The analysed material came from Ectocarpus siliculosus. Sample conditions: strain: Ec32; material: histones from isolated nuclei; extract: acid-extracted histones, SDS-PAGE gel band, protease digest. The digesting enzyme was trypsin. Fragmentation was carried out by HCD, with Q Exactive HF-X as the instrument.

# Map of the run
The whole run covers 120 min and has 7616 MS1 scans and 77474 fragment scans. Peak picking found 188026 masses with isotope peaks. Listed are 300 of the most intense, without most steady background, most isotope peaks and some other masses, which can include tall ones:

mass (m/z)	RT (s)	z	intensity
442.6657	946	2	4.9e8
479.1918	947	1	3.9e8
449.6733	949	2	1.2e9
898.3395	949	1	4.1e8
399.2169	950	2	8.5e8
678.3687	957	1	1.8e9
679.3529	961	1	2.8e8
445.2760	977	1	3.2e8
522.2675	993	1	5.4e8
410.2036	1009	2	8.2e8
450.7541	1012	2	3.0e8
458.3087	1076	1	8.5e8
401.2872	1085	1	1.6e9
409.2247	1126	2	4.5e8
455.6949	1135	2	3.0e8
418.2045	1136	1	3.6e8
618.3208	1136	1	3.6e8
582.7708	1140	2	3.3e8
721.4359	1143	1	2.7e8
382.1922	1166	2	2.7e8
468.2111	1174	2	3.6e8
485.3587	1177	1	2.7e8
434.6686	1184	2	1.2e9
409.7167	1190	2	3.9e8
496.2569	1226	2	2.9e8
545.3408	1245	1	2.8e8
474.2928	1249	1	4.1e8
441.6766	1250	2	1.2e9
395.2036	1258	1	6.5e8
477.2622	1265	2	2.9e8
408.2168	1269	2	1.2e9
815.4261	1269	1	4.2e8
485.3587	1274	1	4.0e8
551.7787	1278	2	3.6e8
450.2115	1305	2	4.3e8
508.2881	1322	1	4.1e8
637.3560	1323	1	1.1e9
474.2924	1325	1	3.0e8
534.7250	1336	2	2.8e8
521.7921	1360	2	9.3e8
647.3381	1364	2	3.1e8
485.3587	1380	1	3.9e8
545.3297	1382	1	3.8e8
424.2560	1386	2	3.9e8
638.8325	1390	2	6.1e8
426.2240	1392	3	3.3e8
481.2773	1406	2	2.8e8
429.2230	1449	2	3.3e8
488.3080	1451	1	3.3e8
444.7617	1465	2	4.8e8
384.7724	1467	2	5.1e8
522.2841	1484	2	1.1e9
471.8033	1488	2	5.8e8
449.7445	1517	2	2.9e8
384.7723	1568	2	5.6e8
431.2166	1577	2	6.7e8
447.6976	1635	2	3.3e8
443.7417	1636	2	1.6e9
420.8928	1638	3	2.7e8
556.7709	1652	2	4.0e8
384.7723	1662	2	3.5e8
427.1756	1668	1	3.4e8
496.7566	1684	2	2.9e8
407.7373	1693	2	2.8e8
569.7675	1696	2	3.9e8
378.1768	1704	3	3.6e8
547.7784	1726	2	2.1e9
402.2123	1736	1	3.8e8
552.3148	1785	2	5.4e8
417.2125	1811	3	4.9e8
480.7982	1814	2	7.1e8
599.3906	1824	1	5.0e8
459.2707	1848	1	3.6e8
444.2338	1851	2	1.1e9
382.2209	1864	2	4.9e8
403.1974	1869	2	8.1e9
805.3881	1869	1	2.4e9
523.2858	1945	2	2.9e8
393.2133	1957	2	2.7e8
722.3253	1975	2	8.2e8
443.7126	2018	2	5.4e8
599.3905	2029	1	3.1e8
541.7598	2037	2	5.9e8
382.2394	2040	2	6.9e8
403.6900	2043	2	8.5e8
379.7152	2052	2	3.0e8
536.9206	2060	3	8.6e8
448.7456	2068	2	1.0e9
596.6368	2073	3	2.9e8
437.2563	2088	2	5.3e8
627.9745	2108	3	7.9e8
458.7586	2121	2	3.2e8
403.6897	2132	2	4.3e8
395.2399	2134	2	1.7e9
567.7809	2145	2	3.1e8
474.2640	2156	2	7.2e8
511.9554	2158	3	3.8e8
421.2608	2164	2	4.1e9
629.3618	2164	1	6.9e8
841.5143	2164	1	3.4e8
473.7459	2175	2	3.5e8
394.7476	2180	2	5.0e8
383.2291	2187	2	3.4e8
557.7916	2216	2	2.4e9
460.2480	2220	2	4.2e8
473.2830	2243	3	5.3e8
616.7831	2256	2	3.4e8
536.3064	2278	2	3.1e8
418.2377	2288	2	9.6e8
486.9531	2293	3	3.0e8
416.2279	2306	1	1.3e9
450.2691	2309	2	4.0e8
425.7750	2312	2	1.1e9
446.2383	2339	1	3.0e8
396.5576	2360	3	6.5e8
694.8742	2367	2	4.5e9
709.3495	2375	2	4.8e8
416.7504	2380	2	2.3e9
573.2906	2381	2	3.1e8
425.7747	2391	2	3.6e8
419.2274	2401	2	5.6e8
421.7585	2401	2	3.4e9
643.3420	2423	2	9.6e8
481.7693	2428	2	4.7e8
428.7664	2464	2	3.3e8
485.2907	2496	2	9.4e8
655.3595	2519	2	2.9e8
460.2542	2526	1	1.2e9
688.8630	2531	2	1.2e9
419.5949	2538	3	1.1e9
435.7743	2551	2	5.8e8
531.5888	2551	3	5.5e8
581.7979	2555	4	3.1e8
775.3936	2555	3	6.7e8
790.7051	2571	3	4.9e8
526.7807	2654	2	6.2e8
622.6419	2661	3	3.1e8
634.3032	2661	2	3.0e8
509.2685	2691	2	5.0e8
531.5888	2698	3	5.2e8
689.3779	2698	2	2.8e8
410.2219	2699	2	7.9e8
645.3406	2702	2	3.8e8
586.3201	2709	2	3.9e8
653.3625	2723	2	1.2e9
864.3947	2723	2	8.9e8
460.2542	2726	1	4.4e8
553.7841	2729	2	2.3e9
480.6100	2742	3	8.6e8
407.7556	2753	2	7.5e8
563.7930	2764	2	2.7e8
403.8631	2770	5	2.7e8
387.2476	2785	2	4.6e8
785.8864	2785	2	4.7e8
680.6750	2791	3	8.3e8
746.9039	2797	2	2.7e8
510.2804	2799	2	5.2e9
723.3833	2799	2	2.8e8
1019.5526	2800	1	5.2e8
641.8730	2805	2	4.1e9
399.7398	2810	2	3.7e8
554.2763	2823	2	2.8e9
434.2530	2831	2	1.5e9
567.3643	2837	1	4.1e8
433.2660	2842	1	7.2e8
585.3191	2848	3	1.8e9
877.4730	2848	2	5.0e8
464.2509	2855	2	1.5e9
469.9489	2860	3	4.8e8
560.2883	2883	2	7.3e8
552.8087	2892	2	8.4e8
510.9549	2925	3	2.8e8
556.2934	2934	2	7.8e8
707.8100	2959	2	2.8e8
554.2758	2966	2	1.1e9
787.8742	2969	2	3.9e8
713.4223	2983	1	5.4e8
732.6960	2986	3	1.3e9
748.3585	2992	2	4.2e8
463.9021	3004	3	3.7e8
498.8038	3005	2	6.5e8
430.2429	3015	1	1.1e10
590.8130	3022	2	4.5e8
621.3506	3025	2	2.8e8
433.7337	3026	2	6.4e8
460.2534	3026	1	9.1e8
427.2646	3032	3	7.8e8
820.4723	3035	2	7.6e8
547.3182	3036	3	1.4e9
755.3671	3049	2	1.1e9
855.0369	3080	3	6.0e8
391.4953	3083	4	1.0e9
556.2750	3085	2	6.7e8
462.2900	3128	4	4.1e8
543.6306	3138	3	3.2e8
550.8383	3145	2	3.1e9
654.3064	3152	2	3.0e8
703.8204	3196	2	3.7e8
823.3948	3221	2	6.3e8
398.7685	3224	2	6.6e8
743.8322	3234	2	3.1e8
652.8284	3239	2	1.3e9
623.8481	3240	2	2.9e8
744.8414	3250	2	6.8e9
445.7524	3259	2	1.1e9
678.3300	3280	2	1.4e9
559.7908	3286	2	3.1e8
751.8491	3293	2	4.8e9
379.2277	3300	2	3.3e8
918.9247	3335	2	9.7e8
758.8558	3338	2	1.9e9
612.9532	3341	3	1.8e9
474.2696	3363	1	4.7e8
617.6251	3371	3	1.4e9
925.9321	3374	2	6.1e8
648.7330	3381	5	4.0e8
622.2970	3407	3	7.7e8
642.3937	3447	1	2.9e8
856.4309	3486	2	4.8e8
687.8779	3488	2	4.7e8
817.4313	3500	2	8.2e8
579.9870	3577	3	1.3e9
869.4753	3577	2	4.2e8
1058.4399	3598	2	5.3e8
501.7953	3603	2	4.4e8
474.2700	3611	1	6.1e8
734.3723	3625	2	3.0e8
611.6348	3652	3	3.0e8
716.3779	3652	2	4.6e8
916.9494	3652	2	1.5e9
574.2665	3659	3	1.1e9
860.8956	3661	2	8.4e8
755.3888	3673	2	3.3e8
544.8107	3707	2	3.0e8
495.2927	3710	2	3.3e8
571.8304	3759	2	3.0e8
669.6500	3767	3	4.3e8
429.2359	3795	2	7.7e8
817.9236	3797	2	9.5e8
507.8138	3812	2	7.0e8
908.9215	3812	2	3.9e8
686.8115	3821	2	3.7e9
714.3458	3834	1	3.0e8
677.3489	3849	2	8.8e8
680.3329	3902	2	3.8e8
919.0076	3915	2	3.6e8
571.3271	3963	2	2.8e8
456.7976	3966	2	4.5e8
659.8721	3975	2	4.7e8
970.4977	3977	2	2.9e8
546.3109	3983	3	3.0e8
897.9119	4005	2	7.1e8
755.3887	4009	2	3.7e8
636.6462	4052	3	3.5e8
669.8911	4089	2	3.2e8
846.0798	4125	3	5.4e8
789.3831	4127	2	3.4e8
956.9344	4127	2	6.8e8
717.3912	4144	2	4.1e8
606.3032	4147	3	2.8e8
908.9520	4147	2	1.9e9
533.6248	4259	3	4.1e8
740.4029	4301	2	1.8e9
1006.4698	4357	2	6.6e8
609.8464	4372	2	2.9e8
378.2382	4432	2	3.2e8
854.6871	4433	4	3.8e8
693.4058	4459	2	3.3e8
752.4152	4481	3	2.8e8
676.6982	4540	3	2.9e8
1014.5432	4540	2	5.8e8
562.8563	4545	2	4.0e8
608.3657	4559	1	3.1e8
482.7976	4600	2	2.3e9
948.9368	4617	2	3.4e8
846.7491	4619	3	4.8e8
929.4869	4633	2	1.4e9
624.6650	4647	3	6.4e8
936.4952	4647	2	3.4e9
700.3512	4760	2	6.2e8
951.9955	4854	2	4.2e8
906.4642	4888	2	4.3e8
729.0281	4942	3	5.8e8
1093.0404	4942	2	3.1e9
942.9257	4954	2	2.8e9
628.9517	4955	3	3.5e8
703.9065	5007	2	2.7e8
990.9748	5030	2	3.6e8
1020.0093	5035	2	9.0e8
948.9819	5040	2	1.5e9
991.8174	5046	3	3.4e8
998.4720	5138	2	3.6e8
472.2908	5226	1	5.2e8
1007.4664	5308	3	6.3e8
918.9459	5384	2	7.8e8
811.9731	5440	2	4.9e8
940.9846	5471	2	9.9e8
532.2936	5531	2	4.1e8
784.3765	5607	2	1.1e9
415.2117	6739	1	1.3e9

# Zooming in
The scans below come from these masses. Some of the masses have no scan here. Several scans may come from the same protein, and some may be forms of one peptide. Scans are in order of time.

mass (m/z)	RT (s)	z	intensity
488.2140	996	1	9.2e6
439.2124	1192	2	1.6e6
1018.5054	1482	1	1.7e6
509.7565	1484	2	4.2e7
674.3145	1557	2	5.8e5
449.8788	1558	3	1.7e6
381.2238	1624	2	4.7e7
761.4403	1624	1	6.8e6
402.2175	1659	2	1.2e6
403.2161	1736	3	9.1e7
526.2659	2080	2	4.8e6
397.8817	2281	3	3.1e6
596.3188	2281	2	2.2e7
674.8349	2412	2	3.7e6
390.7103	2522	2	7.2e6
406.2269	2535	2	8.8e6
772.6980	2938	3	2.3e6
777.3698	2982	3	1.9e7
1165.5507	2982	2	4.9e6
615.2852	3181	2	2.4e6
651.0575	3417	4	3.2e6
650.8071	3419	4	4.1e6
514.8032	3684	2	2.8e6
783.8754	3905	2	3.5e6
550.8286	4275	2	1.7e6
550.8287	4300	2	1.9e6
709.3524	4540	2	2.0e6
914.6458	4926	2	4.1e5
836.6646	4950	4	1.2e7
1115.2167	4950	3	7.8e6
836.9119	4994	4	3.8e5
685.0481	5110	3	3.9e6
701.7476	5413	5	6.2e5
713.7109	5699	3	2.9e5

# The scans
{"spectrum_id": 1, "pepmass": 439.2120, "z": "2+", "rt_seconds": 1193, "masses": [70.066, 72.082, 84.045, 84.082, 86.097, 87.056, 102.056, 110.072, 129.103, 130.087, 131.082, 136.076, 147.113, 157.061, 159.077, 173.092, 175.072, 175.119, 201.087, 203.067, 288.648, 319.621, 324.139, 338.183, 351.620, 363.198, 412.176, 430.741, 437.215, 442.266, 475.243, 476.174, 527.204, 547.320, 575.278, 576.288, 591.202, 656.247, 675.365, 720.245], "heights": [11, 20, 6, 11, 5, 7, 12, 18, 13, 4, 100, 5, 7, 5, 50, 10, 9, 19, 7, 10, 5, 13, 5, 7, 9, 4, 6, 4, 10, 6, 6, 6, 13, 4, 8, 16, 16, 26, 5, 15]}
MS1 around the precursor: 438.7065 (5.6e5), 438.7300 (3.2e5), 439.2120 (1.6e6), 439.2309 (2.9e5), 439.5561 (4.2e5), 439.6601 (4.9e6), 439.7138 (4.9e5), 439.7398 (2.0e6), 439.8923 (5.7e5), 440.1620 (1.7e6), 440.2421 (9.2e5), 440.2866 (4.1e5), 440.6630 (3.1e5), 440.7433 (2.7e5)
Top hit: DSVTHYR
Confidence: 0.85
Peak labels:
72.08,V immonium
110.07,H immonium
136.08,Y immonium
175.07,a2
175.12,y1
203.07,b2
288.65,y4(2+)
338.18,y2
475.24,y3
576.29,y4
675.37,y5

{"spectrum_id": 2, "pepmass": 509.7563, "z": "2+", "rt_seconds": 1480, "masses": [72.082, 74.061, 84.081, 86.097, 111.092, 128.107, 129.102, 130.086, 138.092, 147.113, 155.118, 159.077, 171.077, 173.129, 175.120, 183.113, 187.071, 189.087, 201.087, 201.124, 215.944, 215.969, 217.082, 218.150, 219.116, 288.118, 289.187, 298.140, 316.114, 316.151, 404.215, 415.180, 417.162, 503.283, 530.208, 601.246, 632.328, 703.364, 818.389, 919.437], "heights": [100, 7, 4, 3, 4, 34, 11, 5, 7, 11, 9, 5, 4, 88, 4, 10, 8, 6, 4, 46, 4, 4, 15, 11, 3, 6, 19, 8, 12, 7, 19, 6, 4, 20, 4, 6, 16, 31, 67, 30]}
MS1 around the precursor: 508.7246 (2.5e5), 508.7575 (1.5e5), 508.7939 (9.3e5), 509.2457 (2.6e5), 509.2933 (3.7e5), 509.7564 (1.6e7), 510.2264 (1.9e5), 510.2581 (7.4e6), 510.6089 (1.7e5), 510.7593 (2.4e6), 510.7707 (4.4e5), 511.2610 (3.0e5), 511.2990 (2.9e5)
Top hit: VTDAEVDAAK
Confidence: 0.99
Peak labels:
72.08,V immonium
74.06,T immonium
84.08,K-NH3 immonium
129.10,y1-H2O
130.09,y1-NH3
147.11,y1
159.08,int. DA-CO
173.13,a2
183.11,b2-H2O
187.07,int. DA
189.09,int. TD-CO
201.09,int. AE
201.12,b2
217.08,int. TD
218.15,y2
288.12,int. TDA
289.19,y3
298.14,b3-H2O
316.11,int. DAE
316.15,b3
404.22,y4
415.18,int. DAEV
417.16,int. TDAE
503.28,y5
632.33,y6
703.36,y7
818.39,y8
919.44,y9

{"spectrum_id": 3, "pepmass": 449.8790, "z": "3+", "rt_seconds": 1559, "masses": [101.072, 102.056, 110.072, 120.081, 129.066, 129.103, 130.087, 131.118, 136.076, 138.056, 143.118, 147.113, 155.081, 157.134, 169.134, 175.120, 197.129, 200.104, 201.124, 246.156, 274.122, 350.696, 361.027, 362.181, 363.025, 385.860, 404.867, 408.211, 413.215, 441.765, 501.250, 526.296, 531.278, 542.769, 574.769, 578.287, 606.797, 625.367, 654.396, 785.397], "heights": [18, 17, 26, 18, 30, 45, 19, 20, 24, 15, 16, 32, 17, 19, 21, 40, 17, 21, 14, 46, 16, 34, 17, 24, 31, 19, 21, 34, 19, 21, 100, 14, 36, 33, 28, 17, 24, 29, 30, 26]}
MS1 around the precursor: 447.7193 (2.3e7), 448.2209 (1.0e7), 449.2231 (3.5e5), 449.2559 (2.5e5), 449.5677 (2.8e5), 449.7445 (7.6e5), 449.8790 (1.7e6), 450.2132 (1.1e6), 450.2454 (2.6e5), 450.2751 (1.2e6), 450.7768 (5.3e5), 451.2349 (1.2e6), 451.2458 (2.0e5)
Top hit: AGAM(ox)WDSNARPR
Confidence: 0.99
Peak labels:
101.07,a2
129.07,b2
175.12,y1
200.10,b3
350.70,y6(2+)
408.21,y7(2+)
501.25,y8(2+)
542.77,y9-CH4SO(2+)
574.77,y9(2+)
Likely co-fragmented peptide: LC(cam)VLHEK [z=2] - y1 147.11, b2 274.12, y3 413.22, y4 526.30, y5 625.37, y6 785.40

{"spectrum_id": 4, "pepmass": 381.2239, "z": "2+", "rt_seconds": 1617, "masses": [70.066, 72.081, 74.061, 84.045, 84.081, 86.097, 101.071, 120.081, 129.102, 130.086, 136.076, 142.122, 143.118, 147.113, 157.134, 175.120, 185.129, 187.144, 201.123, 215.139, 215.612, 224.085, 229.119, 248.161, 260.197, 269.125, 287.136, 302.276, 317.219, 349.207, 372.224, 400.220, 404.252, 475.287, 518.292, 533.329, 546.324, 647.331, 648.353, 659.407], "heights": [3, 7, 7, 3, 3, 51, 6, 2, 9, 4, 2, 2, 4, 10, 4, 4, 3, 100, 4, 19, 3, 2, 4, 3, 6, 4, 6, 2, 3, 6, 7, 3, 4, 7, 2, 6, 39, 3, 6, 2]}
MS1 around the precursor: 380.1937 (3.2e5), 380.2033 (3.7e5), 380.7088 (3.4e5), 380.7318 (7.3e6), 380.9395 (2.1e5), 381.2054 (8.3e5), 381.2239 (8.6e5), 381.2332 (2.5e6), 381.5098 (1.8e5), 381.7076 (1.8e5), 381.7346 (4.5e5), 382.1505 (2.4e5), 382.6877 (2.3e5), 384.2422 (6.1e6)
Top hit: IDAITTK
Confidence: 0.98
Peak labels:
74.06,T immonium
84.08,K-NH3 immonium
86.10,L/I immonium
129.10,y1-H2O
130.09,y1-NH3
147.11,y1
201.12,a2
229.12,b2
248.16,y2
349.21,y3
533.33,y5
648.35,y6
Likely co-fragmented peptide: TLAASGIK [z=2] - b2 215.14, y2 260.20, y3 317.22, y4 404.25, y5 475.29, y6 546.32, y7 659.41

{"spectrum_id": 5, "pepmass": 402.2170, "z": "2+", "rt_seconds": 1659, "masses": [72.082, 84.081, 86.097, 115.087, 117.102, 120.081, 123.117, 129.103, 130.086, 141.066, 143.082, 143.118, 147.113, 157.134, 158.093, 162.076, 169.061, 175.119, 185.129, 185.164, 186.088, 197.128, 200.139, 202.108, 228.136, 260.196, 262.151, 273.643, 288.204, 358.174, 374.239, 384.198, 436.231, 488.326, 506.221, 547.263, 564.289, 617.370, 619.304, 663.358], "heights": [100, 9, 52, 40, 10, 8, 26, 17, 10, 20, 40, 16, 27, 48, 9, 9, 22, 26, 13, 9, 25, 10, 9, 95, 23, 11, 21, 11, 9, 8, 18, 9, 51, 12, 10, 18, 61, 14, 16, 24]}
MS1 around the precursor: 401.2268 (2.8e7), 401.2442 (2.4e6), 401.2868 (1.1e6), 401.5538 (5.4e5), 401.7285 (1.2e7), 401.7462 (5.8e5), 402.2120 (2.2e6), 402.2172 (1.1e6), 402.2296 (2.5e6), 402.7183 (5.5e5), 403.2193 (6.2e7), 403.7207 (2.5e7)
Top hit: AILEDSR
Confidence: 0.60
Peak labels:
86.10,L/I immonium
157.13,a2
158.09,y1-NH3
175.12,y1
185.13,b2
262.15,y2
506.22,y4
619.30,y5

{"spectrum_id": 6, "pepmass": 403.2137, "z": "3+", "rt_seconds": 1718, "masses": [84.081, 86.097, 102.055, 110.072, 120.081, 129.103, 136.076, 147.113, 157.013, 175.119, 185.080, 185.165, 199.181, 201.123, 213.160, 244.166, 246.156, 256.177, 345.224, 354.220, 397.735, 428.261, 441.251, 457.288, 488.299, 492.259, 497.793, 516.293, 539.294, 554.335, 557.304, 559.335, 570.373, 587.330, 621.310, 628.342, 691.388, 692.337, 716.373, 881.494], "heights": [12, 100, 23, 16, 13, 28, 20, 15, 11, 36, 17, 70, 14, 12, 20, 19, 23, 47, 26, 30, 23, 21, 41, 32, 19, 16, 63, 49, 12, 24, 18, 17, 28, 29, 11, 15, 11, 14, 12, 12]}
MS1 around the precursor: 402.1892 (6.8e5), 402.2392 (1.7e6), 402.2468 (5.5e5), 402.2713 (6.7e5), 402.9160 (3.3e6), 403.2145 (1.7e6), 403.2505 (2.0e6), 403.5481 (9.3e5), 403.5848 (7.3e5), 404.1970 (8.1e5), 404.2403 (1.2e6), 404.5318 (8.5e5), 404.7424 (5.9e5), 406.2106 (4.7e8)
Top hit: RVPYAEM(ox)VAR
Confidence: 0.99
Peak labels:
102.06,E immonium
120.08,b2-NH3(2+)
136.08,Y immonium
175.12,y1
246.16,y2
256.18,b2
345.22,y3
428.26,y4-CH4SO
488.30,a4
492.26,y4
516.29,b4
557.30,y5-CH4SO
559.34,a5
587.33,b5
628.34,y6-CH4SO
692.34,y6
716.37,b6

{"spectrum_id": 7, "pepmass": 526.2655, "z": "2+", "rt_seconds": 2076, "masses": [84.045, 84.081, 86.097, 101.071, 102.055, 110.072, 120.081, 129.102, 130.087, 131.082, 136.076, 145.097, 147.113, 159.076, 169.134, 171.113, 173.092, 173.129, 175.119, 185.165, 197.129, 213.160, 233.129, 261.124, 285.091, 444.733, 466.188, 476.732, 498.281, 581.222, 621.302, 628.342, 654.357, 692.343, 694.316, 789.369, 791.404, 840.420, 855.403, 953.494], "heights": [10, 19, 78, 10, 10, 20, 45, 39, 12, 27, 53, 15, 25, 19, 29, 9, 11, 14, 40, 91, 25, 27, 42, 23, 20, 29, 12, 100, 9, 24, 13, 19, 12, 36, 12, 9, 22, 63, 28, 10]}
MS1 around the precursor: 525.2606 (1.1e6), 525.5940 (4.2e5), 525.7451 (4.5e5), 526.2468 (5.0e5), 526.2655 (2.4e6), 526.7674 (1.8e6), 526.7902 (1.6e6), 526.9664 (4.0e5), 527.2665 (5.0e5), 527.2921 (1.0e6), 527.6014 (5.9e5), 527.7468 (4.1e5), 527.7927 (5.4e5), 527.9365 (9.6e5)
Top hit: VPYAEM(ox)VAR
Confidence: 0.99
Peak labels:
84.05,E-H2O immonium
102.06,E immonium
136.08,Y immonium
169.13,a2
175.12,y1
197.13,b2
444.73,y8-CH4SO(2+)
476.73,y8(2+)
621.30,y5
628.34,y6-CH4SO
692.34,y6
791.40,y7-CH4SO
855.40,y7

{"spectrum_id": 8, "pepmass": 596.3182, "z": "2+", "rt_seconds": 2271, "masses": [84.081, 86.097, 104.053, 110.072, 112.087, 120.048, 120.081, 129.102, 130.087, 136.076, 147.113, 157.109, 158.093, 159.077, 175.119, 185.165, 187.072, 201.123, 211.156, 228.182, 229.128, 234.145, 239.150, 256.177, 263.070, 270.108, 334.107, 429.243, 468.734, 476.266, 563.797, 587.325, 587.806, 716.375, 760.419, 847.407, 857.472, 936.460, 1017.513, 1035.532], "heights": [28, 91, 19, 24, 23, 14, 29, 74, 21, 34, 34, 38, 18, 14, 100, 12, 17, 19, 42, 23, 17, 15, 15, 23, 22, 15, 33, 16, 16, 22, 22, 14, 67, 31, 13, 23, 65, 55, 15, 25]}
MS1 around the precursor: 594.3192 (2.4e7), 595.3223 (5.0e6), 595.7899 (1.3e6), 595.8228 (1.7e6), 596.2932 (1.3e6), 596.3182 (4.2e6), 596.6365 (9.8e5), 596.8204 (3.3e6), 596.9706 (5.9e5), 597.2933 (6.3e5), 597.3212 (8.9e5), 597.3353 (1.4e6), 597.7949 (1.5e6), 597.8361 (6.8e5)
Against scan 6, this peptide measures about 16.00 Da lighter. The peaks in common include that scan's b2, b5, b6 and y1. Shifted by that mass: that scan's y4 to 476.27.
Top hit: RVPYAEMVAR
Confidence: 0.99
Peak labels:
104.05,M immonium
112.09,R-NH3 immonium
136.08,Y immonium
157.11,y1-H2O
158.09,y1-NH3
175.12,y1
228.18,a2
229.13,y2-NH3
239.15,b2-NH3
256.18,b2
468.73,y8(2+)
476.27,y4
587.33,b5
587.81,parent-NH3(2+)
716.38,b6
847.41,b7
936.46,y8
1017.51,b9
1035.53,y9

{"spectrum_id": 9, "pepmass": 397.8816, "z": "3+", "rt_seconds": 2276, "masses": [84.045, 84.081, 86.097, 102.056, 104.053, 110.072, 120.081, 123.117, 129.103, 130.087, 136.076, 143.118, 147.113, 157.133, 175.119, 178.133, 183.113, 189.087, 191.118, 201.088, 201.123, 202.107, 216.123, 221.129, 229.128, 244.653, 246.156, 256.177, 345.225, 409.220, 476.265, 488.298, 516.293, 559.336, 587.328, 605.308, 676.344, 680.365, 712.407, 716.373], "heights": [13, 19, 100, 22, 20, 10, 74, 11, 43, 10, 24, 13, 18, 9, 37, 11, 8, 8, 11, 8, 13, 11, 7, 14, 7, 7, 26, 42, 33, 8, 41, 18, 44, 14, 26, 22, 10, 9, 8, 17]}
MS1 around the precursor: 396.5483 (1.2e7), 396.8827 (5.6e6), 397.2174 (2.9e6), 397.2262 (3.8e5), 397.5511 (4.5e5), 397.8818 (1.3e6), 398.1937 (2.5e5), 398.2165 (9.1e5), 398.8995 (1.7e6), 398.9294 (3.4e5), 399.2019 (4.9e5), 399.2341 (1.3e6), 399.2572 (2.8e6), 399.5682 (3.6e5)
The same neutral mass as scan 8, in a different charge state and at about the same time. Shared peaks include scan 8's b2, b5, b6, y1 and y4.
Top hit: RVPYAEMVAR
Confidence: 0.99
Peak labels:
84.05,E-H2O immonium
102.06,E immonium
104.05,M immonium
120.08,b2-NH3(2+)
136.08,Y immonium
175.12,y1
201.09,int. AE
229.13,y2-NH3
246.16,y2
256.18,b2
345.23,y3
476.27,y4
488.30,a4
516.29,b4
559.34,a5
587.33,b5
605.31,y5
676.34,y6
716.37,b6

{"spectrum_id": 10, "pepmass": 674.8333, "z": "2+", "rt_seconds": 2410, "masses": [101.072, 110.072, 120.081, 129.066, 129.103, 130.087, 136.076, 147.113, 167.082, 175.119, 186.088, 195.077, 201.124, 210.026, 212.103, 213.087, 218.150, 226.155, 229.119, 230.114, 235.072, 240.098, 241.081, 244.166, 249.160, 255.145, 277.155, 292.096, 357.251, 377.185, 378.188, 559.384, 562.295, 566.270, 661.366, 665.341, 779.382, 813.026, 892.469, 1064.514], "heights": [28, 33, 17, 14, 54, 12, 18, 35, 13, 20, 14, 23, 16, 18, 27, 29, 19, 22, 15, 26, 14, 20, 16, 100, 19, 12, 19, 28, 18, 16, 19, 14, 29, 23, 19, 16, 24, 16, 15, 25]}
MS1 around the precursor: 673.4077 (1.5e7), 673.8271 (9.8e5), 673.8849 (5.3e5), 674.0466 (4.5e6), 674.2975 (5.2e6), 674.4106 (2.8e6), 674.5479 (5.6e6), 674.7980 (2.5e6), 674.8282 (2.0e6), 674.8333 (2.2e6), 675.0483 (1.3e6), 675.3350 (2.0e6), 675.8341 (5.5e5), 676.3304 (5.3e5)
Top hit: SGDGGGGSLVSAATGR
Confidence: 0.60
Peak labels:
175.12,y1
562.30,y6
661.37,y7

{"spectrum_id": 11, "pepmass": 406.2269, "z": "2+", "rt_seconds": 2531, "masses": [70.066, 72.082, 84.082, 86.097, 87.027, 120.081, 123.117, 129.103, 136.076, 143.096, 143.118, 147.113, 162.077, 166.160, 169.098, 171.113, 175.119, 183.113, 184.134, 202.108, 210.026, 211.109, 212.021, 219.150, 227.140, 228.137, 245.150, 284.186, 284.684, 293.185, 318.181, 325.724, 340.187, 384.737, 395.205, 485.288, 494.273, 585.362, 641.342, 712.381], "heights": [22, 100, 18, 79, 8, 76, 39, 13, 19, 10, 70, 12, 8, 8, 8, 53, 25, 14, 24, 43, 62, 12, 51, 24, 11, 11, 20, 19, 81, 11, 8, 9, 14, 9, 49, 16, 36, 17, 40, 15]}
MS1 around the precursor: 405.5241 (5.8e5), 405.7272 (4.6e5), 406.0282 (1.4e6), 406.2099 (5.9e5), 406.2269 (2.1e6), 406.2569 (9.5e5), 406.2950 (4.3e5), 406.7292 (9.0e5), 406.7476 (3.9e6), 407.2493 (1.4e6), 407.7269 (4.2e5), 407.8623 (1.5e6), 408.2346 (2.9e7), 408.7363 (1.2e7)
Top hit: VAFVGYR
Confidence: 0.99
Peak labels:
72.08,V immonium
120.08,F immonium
136.08,Y immonium
143.12,a2
171.11,b2
175.12,y1
318.18,b3
395.21,y3
494.27,y4
641.34,y5
712.38,y6

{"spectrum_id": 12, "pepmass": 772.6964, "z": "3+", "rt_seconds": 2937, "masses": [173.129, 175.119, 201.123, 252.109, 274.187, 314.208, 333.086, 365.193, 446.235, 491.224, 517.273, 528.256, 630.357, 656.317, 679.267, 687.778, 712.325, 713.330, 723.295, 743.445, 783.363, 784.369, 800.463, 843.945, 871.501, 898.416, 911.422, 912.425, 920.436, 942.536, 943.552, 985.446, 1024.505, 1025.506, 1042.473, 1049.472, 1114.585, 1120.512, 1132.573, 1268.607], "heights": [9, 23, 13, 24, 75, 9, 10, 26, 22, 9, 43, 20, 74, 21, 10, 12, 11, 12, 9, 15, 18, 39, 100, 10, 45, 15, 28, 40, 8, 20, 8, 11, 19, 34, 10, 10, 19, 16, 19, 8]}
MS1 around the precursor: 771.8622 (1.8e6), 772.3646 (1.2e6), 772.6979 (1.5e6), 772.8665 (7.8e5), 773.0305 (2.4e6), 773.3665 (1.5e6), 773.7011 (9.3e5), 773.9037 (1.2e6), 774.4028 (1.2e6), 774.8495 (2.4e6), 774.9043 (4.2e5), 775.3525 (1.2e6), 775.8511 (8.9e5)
Top hit: NHIYQQNSGC(cam)GDAAGIIAGDVR
Confidence: 0.99
Peak labels:
175.12,y1
252.11,b2
274.19,y2
333.09,int. C(cam)GD
365.19,b3
446.24,y4
517.27,y5
528.26,b4
630.36,y6
656.32,b5
679.27,b12-NH3(2+)
687.78,b12(2+)
723.30,b13(2+)
743.45,y7
784.37,b6
800.46,y8
871.50,y9
898.42,b7
942.54,y10
985.45,b8
1042.47,b9
1114.59,y12

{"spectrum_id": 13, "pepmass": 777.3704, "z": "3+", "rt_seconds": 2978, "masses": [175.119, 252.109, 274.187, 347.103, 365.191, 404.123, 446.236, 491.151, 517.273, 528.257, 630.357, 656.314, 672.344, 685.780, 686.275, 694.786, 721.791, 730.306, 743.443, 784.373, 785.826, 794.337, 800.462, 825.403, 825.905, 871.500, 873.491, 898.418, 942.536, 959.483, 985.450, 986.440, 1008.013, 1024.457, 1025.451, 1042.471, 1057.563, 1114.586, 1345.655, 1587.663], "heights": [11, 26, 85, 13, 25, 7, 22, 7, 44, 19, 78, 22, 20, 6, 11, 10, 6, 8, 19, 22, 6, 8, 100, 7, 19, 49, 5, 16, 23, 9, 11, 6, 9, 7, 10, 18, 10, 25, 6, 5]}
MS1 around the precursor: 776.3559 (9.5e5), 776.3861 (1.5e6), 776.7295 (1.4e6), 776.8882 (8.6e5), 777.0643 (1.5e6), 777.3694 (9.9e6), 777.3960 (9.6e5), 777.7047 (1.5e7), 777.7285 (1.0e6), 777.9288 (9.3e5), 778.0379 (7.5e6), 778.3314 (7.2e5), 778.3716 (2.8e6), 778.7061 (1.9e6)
Compared with scan 12, this peptide measures about 14.02 Da heavier. Recurring here: scan 12's y4, y5, y6, y7, y8, y9, y10 and y12. Shifted by that mass, divided by the ion's charge: that scan's b12(2+) to 694.79, b13(2+) to 730.31.
Top hit: NHIYQQNSGC(pam)GDAAGIIAGDVR
Confidence: 0.90
Peak labels:
175.12,y1
252.11,b2
274.19,y2
347.10,int. C(pam)GD
365.19,b3
404.12,int. GC(pam)GD
446.24,y4
517.27,y5
528.26,b4
630.36,y6
656.31,b5
685.78,b12-H2O(2+)
686.28,b12-NH3(2+)
694.79,b12(2+)
721.79,b13-NH3(2+)
730.31,b13(2+)
743.44,y7
784.37,b6
785.83,b15-NH3(2+)
794.34,b15(2+)
800.46,y8
871.50,y9
898.42,b7
942.54,y10
985.45,b8
1024.46,b9-H2O
1025.45,b9-NH3
1042.47,b9
1057.56,y11
1114.59,y12
1345.66,y14
1587.66,b15

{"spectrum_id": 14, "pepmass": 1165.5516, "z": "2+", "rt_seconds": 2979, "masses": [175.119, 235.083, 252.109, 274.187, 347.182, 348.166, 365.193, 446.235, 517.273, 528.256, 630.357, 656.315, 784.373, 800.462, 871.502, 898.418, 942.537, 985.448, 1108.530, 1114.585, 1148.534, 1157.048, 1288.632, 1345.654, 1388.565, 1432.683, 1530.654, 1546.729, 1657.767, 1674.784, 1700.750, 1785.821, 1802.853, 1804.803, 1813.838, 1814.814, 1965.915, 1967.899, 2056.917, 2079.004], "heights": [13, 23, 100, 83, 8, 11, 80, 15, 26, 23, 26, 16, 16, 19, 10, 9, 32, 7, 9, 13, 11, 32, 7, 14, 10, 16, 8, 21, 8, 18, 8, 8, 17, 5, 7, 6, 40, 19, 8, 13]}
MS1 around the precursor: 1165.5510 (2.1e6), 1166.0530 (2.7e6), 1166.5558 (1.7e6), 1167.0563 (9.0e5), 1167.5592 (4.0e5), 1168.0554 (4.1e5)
The same neutral mass as scan 13, in a different charge state and at about the same time. Recurring here: that scan's y4, y5, y6, y8, y9, y10, y12 and y14.
Top hit: NHIYQQNSGC(pam)GDAAGIIAGDVR
Confidence: 0.90
Peak labels:
175.12,y1
235.08,b2-NH3
252.11,b2
274.19,y2
347.18,b3-H2O
348.17,b3-NH3
365.19,b3
446.24,y4
517.27,y5
528.26,b4
630.36,y6
656.32,b5
784.37,b6
800.46,y8
871.50,y9
898.42,b7
942.54,y10
985.45,b8
1108.53,y21(2+)
1114.59,y12
1157.05,parent-NH3(2+)
1288.63,y13
1345.65,y14
1388.57,b12
1432.68,y15
1546.73,y16
1657.77,y17-NH3
1674.78,y17
1700.75,b16
1785.82,y18-NH3
1802.85,y18
1813.84,b17
1965.92,y19
2056.92,b20
2079.00,y20

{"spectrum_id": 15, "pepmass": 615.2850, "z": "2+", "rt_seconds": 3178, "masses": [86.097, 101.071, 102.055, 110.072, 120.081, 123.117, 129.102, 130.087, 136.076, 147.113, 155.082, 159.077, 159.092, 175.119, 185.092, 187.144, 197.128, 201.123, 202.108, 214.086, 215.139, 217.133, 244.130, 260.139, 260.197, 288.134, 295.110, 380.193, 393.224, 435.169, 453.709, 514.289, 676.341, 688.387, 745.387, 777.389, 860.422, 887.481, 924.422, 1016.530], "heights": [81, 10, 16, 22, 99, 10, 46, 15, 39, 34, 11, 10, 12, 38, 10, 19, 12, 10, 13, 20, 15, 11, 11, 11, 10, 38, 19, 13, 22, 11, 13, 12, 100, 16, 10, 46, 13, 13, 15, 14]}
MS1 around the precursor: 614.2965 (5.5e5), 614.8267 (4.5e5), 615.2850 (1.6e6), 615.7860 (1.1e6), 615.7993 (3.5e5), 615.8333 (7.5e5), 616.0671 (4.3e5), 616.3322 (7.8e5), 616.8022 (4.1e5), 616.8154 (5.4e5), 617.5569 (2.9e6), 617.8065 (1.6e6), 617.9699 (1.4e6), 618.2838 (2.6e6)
Top hit: GTFM(ox)TPADFAR
Confidence: 0.99
Peak labels:
120.08,F immonium
159.08,b2
175.12,y1
288.13,b3-H2O
295.11,int. FM(ox)
380.19,y7-H2O(2+)
393.22,y3
435.17,b4-H2O
453.71,y8-H2O(2+)
676.34,y6
777.39,y7
860.42,y8-CH4SO
924.42,y8

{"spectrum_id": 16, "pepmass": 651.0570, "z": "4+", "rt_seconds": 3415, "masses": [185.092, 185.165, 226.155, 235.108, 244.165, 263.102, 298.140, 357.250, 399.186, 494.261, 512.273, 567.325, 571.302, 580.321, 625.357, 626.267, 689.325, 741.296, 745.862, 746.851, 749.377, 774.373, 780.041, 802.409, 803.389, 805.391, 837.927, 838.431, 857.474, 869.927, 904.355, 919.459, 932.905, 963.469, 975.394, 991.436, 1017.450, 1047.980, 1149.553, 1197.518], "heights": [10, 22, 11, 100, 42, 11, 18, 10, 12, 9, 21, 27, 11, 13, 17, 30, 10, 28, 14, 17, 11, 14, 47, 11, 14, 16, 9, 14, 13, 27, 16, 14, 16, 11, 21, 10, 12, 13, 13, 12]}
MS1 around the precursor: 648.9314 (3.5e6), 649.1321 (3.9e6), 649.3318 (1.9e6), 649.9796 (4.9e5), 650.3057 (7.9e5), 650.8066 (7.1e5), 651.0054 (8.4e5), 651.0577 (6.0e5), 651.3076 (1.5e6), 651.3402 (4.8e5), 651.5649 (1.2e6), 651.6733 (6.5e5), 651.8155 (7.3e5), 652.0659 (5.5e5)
Top hit: DFGDRVQYESFDFHKEQDLPK isolated at M+1
Confidence: 0.90
Peak labels:
226.16,y2-H2O
235.11,a2
244.17,y2
263.10,b2
357.25,y3
571.30,y9(2+)
745.86,y12(2+)
780.04,y19(3+)
857.47,y7
1197.52,b10

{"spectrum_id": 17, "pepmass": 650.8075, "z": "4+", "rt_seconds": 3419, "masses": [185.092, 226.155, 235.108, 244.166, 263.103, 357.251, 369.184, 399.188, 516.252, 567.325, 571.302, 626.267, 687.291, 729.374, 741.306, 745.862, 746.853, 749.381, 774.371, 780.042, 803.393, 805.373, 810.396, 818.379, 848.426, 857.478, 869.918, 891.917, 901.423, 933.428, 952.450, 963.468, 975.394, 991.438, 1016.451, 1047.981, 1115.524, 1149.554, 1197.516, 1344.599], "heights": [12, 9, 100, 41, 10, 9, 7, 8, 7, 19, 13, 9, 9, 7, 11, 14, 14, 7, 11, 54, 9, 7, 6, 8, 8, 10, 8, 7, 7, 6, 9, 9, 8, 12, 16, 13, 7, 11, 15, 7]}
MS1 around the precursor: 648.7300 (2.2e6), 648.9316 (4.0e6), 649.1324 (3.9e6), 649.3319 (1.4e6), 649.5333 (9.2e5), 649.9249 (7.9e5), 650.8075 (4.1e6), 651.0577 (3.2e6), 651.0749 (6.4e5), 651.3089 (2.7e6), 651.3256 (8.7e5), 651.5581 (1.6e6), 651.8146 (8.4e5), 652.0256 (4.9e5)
Top hit: DFGDRVQYESFDFHKEQDLPK
Confidence: 0.99
Peak labels:
226.16,y2-H2O
235.11,a2
244.17,y2
263.10,b2
357.25,y3
571.30,y9(2+)
729.37,y6
745.86,y12(2+)
780.04,y19(3+)
810.40,y13(2+)
818.38,b7
857.48,y7
891.92,y14(2+)
1197.52,b10
1344.60,b11

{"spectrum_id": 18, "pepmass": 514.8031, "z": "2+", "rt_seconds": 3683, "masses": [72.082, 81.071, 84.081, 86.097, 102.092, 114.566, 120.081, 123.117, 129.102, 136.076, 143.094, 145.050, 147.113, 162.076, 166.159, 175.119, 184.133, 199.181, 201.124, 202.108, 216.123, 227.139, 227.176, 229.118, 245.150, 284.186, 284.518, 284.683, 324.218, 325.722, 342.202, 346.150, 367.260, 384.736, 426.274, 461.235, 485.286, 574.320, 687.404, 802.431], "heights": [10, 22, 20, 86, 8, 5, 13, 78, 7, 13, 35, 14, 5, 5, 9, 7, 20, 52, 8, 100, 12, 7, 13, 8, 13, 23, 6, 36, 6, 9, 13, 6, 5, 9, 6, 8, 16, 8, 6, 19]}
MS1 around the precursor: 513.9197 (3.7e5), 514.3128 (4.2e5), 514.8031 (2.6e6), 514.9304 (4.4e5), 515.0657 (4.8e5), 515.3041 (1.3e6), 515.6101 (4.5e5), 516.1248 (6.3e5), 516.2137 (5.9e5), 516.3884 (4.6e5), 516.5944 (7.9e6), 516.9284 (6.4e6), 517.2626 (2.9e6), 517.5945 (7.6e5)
Top hit: LLDIIDQAK
Confidence: 0.99
Peak labels:
84.08,K-NH3 immonium
86.10,L/I immonium
129.10,y1-H2O
147.11,y1
199.18,a2
201.12,y2-NH3
227.18,b2
342.20,b3
461.24,y4
574.32,y5
687.40,y6
802.43,y7

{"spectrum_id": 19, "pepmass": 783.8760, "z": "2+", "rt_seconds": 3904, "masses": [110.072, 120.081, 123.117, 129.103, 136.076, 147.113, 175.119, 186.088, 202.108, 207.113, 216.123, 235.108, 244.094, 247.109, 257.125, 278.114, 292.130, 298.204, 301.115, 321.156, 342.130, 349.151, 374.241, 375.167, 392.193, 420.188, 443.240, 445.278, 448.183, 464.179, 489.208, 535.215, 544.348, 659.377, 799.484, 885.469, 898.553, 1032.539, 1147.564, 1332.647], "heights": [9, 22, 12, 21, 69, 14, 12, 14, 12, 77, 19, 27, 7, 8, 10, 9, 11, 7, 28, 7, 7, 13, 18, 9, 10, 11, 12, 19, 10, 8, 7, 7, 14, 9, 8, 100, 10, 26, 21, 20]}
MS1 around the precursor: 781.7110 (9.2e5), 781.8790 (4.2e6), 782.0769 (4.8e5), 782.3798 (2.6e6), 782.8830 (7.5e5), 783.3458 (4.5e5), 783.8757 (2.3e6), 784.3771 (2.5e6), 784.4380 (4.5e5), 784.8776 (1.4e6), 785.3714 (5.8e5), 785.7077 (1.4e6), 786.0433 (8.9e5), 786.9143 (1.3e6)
Top hit: AYGGADFPEDVAGGLK
Confidence: 0.99
Peak labels:
120.08,F immonium
129.10,y1-H2O
136.08,Y immonium
147.11,y1
186.09,int. GGA
207.11,a2
235.11,b2
244.09,int. GAD
278.11,int. YGG
292.13,b3
301.12,int. GGAD
321.16,a4
342.13,int. PED
349.15,b4
374.24,y4
392.19,a5
420.19,b5
443.24,y9(2+)
445.28,y5
535.22,b6
544.35,y6
659.38,y7
885.47,y9
1032.54,y10
1147.56,y11
1332.65,y14

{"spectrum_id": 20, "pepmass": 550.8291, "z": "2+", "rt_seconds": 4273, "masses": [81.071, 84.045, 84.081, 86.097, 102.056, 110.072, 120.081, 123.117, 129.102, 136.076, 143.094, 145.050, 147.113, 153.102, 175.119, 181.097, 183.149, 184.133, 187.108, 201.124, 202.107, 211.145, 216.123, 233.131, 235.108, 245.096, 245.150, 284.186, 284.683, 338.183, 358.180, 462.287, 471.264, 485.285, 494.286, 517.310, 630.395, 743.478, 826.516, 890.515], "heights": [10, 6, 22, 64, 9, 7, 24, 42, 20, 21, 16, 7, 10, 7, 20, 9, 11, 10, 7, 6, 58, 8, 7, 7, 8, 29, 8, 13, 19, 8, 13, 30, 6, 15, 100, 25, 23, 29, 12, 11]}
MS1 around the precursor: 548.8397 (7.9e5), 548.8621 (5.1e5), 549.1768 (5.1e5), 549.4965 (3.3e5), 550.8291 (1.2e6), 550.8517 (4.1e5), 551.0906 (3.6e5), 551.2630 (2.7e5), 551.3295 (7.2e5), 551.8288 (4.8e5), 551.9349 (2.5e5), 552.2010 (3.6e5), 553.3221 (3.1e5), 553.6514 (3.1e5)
Top hit: IPM(ox)LLSALAR
Confidence: 0.99
Peak labels:
86.10,L/I immonium
175.12,y1
183.15,a2
201.12,int. LS
211.15,b2
245.10,int. PM(ox)
358.18,b3
462.29,y9-CH4SO(2+)
471.26,b4
485.29,y9-H2O(2+)
494.29,y9(2+)
517.31,y5
630.40,y6
743.48,y7
826.52,y8-CH4SO
890.52,y8

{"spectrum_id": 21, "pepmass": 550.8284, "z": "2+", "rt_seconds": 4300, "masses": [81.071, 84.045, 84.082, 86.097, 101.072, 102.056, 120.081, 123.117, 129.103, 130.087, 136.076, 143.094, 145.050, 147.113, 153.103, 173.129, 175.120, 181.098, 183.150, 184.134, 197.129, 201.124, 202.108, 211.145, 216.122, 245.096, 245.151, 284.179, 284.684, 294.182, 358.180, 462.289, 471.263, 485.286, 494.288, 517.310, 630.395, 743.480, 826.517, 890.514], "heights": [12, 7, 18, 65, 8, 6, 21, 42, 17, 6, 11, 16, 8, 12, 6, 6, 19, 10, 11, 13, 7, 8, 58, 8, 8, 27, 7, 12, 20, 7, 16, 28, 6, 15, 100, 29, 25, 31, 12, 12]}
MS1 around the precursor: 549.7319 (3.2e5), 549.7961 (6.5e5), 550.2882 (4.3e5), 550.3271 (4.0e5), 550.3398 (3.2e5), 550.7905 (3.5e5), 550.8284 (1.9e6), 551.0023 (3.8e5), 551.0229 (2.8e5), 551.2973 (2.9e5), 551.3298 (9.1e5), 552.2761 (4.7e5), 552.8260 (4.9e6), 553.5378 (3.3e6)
The same precursor as scan 20 and at about the same time. The peaks in common include scan 20's b3, b4, y1, y5, y6, y7, y8 and y9(2+).
Top hit: IPM(ox)LLSALAR
Confidence: 0.99
Peak labels:
86.10,L/I immonium
173.13,int. LS-CO
175.12,y1
183.15,a2
201.12,int. LS
211.15,b2
245.10,int. PM(ox)
294.18,b3-CH4SO
358.18,b3
462.29,y9-CH4SO(2+)
471.26,b4
485.29,y9-H2O(2+)
494.29,y9(2+)
517.31,y5
630.40,y6
743.48,y7
826.52,y8-CH4SO
890.51,y8

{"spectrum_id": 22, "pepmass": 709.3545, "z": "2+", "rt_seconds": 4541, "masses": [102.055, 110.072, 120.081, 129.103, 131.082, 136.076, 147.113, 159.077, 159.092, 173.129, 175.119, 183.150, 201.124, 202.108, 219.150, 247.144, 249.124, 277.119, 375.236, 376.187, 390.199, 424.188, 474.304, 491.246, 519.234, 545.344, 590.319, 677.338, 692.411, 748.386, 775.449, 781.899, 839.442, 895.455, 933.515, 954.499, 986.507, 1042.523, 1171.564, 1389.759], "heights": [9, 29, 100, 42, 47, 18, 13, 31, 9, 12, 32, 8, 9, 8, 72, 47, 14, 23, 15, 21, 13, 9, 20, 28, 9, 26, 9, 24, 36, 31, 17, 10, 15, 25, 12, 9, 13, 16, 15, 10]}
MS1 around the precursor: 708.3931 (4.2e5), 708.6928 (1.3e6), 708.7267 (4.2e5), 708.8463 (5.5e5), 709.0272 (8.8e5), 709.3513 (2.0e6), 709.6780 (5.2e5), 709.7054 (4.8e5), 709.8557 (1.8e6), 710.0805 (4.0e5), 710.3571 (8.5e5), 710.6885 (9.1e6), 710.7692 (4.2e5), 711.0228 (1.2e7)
Top hit: VFEFFASVTNEK
Confidence: 0.99
Peak labels:
102.06,E immonium
120.08,F immonium
129.10,y1-H2O
131.08,int. AS-CO
147.11,y1
159.08,int. AS
173.13,int. VT-CO
201.12,int. VT
219.15,a2
247.14,b2
249.12,int. FE-CO
277.12,int. FE
376.19,b3
390.20,y3
424.19,int. FEF
491.25,y4
590.32,y5
748.39,y7
895.46,y8
1042.52,y9
1171.56,y10

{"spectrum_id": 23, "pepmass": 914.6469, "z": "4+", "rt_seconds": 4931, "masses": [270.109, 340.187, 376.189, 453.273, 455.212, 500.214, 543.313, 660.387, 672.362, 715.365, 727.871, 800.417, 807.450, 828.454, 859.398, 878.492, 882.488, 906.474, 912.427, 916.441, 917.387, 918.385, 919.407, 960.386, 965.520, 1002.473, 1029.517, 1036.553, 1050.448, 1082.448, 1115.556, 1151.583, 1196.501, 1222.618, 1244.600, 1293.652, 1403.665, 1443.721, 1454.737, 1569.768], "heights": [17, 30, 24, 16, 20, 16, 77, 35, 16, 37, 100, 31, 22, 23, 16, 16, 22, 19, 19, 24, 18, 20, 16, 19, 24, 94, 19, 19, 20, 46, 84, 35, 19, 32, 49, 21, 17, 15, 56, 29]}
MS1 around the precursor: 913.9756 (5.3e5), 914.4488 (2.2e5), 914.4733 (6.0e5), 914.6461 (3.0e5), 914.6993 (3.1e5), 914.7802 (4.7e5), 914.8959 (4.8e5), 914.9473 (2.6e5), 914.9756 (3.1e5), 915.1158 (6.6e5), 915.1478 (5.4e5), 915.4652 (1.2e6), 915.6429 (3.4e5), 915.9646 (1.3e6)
Top hit: unassigned

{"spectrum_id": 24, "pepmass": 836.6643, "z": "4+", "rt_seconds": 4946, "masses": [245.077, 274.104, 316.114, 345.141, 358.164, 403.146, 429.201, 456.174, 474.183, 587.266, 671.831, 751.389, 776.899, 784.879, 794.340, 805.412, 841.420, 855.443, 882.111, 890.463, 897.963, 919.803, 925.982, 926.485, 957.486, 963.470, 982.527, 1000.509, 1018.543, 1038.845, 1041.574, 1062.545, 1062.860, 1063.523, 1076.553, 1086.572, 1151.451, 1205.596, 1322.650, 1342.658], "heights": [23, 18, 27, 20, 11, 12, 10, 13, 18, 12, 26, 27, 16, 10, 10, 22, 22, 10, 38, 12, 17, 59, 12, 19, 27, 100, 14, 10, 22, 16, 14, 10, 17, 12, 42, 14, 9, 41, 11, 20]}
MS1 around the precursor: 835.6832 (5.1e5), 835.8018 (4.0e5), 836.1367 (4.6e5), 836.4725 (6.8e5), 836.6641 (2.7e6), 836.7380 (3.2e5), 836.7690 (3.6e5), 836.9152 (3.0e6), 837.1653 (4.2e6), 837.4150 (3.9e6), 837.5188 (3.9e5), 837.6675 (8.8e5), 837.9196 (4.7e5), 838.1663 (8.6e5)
Top hit: ASADEIINDQDHALAAVGPIHELPDYNWIR
Confidence: 0.99
Peak labels:
245.08,int. DE
274.10,int. SAD
316.11,int. ADE
345.14,b4
358.16,int. DEI
403.15,int. SADE
429.20,int. ADEI
456.17,b5-H2O
474.18,b5
587.27,b6
671.83,y10(2+)
751.39,y5
776.90,y12(2+)
805.41,y13(2+)
882.11,y23(3+)
890.46,y15(2+)
919.80,y24(3+)
925.98,y16(2+)
926.49,y16(2+) 13C
957.49,y25(3+)
963.47,y7
982.53,y17(2+)
1000.51,y26(3+)
1038.85,y27(3+)
1076.55,y8
1086.57,y19(2+)
1205.60,y9
1322.65,y23(2+)
1342.66,y10

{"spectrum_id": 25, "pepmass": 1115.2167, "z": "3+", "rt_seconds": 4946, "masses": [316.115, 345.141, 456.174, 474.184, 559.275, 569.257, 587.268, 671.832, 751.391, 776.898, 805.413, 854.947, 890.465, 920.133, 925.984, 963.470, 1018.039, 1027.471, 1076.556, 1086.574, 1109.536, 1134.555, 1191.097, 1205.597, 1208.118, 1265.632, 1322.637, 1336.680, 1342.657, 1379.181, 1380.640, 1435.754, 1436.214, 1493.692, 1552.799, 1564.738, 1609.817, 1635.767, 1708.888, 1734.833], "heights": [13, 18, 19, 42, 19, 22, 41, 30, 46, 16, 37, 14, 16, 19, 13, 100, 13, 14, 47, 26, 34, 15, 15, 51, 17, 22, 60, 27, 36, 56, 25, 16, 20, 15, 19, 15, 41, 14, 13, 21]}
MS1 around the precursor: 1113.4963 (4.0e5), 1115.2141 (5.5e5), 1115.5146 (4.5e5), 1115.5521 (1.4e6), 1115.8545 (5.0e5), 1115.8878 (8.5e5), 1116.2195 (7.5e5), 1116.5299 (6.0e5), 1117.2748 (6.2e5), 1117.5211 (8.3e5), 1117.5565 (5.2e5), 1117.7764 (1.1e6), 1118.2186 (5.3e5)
Same neutral mass as scan 24, in a different charge state and at about the same time. The peaks in common include that scan's y9, y10, y10(2+), y12(2+), y13(2+), y15(2+), y16(2+) and y19(2+).
Top hit: ASADEIINDQDHALAAVGPIHELPDYNWIR
Confidence: 0.99
Peak labels:
316.12,int. ADE
345.14,b4
456.17,b5-H2O
474.18,b5
559.28,a6
569.26,b6-H2O
587.27,b6
671.83,y10(2+)
751.39,y5
776.90,y12(2+)
805.41,y13(2+)
854.95,y14(2+)
890.47,y15(2+)
925.98,y16(2+)
963.47,y7
1018.04,y18(2+)
1076.56,y8
1086.57,y19(2+)
1109.54,parent-NH3(3+)
1134.56,b22(2+)
1191.10,b23(2+)
1205.60,y9
1208.12,y21(2+)
1265.63,y22(2+)
1342.66,y10
1493.69,b14
1552.80,y12
1564.74,b15
1609.82,y13
1635.77,b16
1708.89,y14
1734.83,b17

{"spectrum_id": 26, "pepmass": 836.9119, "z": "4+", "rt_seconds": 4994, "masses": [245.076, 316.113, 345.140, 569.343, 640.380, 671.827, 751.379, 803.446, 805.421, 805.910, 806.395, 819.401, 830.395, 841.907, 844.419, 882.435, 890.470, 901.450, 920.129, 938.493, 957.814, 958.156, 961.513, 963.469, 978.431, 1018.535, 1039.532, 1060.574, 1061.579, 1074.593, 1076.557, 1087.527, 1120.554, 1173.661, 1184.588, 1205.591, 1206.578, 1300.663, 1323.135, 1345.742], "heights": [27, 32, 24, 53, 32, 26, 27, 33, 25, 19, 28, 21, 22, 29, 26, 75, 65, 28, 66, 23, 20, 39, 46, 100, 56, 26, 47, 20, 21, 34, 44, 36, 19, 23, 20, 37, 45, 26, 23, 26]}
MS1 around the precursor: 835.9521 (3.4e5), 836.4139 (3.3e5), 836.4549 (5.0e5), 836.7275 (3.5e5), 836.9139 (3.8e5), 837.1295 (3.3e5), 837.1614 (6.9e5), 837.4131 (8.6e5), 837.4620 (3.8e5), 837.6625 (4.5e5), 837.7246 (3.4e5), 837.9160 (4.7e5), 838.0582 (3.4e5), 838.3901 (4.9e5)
Top hit: ASADEIIN(deam)DQDHALAAVGPIHELPDYNWIR
Confidence: 0.40
Close rivals: ASADEIINDQ(deam)DHALAAVGPIHELPDYNWIR (prob. 0.20)
Peak labels, assuming the first:
316.11,int. ADE
345.14,b4
671.83,y10(2+)
751.38,y5
805.42,y13(2+)
882.44,y23(3+)
890.47,y15(2+)
920.13,y24(3+)
957.81,y25(3+)
958.16,y25(3+) 13C
963.47,y7
1076.56,y8
1205.59,y9
1323.14,y23(2+)

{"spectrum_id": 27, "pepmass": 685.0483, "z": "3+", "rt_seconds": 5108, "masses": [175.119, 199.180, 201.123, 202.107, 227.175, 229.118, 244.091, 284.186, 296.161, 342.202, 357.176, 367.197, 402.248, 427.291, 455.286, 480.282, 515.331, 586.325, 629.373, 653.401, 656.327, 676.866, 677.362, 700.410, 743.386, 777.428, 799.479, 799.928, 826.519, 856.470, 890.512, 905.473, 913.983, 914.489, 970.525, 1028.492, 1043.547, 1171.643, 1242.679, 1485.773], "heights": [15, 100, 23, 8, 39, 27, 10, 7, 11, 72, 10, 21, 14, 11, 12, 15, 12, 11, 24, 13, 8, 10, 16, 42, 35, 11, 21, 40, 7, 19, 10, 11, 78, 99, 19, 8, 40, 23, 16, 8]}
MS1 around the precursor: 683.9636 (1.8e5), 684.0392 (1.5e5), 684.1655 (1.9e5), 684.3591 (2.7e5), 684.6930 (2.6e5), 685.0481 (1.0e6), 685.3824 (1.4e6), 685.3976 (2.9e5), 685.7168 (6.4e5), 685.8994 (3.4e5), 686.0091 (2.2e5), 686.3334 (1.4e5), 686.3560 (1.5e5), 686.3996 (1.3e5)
Compared with scan 18, this peptide measures about 1024.53 Da heavier. Recurring here: scan 18's b2 and b3. Moved by the same mass: scan 18's y1 to 1171.64 (y10 here), y4 to 1485.77 (y13 here).
Top hit: LLDIIDQAKEDVANINLR
Confidence: 0.99
Peak labels:
175.12,y1
199.18,a2
201.12,int. LD-CO
227.18,b2
229.12,int. LD
244.09,int. DQ
342.20,b3
357.18,int. IDQ
402.25,y3
427.29,a4
455.29,b4
515.33,y4
586.33,y10(2+)
629.37,y5
676.87,y12-H2O(2+)
677.36,b12(2+)
700.41,y6
743.39,y13(2+)
799.48,y7
799.93,y14(2+)
856.47,y15(2+)
905.47,y16-NH3(2+)
913.98,y16(2+)
914.49,y16(2+) 13C
970.53,y17(2+)
1043.55,y9
1171.64,y10
1242.68,y11
1485.77,y13

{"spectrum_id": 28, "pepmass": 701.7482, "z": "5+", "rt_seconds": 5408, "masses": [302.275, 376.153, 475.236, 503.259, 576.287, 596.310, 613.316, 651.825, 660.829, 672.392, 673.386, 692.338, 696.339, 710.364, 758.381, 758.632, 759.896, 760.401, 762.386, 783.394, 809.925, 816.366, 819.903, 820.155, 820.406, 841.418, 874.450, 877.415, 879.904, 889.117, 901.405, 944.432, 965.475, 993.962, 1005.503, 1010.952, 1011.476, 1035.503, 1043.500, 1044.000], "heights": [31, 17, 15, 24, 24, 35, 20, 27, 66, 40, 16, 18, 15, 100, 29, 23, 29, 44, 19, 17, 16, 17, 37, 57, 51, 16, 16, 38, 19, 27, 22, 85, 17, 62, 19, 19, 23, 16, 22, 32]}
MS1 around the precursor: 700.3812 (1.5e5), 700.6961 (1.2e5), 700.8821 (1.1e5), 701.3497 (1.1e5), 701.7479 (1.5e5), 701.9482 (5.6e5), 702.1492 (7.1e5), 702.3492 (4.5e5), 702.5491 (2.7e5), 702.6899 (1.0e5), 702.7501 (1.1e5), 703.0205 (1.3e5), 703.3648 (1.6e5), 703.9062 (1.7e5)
Top hit: DIM(ox)VHDLGSEDNRFLEVVVESVKDSVTHYR
Confidence: 0.90
Peak labels:
376.15,b3
475.24,y3
503.26,y8(2+)
576.29,y4
596.31,y10(2+)
651.83,y11-H2O(2+)
660.83,y11(2+)
710.36,y12(2+)
759.90,y13(2+)
760.40,y13(2+) 13C
762.39,y6
877.42,y7
879.90,b15(2+)
889.12,y23(3+)
944.43,b16(2+)
993.96,b17(2+)
1005.50,y8
1043.50,b18(2+)
1044.00,b18(2+) 13C

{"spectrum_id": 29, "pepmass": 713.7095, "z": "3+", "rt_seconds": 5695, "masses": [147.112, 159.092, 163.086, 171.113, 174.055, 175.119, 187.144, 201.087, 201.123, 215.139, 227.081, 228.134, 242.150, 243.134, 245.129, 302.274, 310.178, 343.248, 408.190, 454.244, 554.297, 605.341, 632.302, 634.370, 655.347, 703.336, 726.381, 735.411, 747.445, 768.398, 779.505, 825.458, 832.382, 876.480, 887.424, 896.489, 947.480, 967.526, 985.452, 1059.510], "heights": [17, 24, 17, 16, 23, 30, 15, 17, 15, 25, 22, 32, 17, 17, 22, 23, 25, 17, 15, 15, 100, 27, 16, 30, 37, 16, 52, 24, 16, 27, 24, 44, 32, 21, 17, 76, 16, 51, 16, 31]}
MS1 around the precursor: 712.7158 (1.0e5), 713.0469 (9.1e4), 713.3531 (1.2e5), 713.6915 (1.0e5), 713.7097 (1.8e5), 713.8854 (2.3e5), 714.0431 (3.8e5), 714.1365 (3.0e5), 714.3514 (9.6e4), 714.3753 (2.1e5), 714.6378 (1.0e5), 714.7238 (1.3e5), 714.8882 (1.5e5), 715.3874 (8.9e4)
Top hit: W(kyn)AQEIAELNLAAVATPFYK
Confidence: 0.90
Peak labels:
147.11,y1
159.09,W immonium
163.09,a1
171.11,int. AV
201.09,int. AE
215.14,int. EI-CO
228.13,int. LN
242.15,int. AAV
243.13,int. EI
245.13,int. PF
310.18,y2
408.19,int. PFY
554.30,y4
632.30,b5
655.35,y5
703.34,b6
726.38,y6
825.46,y7
832.38,b7
896.49,y8
967.53,y9
1059.51,b9

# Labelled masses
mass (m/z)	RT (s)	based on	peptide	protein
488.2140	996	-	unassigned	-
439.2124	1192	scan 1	DSVTHYR	N/a (D8LT11)
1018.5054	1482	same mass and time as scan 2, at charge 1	VTDAEVDAAK	MPP
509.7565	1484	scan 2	VTDAEVDAAK	MPP
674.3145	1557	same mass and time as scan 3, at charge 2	AGAM(ox)WDSNARPR	N/a (D8LT11)
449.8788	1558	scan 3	AGAM(ox)WDSNARPR	N/a (D8LT11)
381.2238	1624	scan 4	IDAITTK	MPP
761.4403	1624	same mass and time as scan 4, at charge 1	IDAITTK	MPP
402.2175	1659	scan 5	AILEDSR (uncertain)	Uncharacterized protein (D7FPD2), if the peptide is right
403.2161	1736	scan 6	RVPYAEM(ox)VAR	MPP
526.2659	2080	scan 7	VPYAEM(ox)VAR	MPP
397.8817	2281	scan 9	RVPYAEMVAR	MPP
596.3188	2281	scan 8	RVPYAEMVAR	MPP
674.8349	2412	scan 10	SGDGGGGSLVSAATGR (uncertain)	Glucosylceramidase, family GH30 (D8LFH3), if the peptide is right
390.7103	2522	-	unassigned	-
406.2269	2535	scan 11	VAFVGYR	N/a (D8LT11)
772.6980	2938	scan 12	NHIYQQNSGC(cam)GDAAGIIAGDVR	MPP
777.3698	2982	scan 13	NHIYQQNSGC(pam)GDAAGIIAGDVR	MPP
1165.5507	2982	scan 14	NHIYQQNSGC(pam)GDAAGIIAGDVR	MPP
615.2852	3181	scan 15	GTFM(ox)TPADFAR	Uncharacterized protein (D7FPD2)
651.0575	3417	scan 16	DFGDRVQYESFDFHKEQDLPK isolated at M+1	N/a (D8LT11)
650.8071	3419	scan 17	DFGDRVQYESFDFHKEQDLPK	N/a (D8LT11)
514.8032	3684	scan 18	LLDIIDQAK	N/a (D8LT11)
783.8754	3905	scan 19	AYGGADFPEDVAGGLK	N/a (D8LT11)
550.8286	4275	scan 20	IPM(ox)LLSALAR	Glucosylceramidase, family GH30 (D8LFH3)
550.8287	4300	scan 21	IPM(ox)LLSALAR	Glucosylceramidase, family GH30 (D8LFH3)
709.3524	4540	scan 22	VFEFFASVTNEK	Uncharacterized protein (D7FPD2)
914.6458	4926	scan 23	unassigned	-
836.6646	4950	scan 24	ASADEIINDQDHALAAVGPIHELPDYNWIR	MPP
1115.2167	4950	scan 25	ASADEIINDQDHALAAVGPIHELPDYNWIR	MPP
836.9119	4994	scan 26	ASADEIIN(deam)DQDHALAAVGPIHELPDYNWIR (only a guess)	MPP, if the peptide is right
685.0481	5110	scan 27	LLDIIDQAKEDVANINLR	N/a (D8LT11)
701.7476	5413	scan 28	DIM(ox)VHDLGSEDNRFLEVVVESVKDSVTHYR	N/a (D8LT11)
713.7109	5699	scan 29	W(kyn)AQEIAELNLAAVATPFYK	MPP

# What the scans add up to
- Scans 1, 3, 11, 16, 17, 18, 19, 27 and 28: 8 peptides of N/a (Esi_0078_0085, D8LT11). These scans cover residues 803-848, 858-873, 953-964 and 978-1007 of its 1012 residues.
- Scans 2, 4, 6, 7, 8, 9, 12, 13, 14, 24, 25 and 29: 7 peptides of Mitochondrial Processing Peptidase beta subunit (MPP, D8LCM5). These scans cover residues 330-348, 385-394, 399-420, 425-441 and 445-474 of its 482 residues. Scan 26 may belong here too.
- Scans 15 and 22: 2 peptides of Uncharacterized protein (Esi_0188_0057, D7FPD2). These scans cover residues 17-39 of its 117 residues. Scan 5 may belong here too.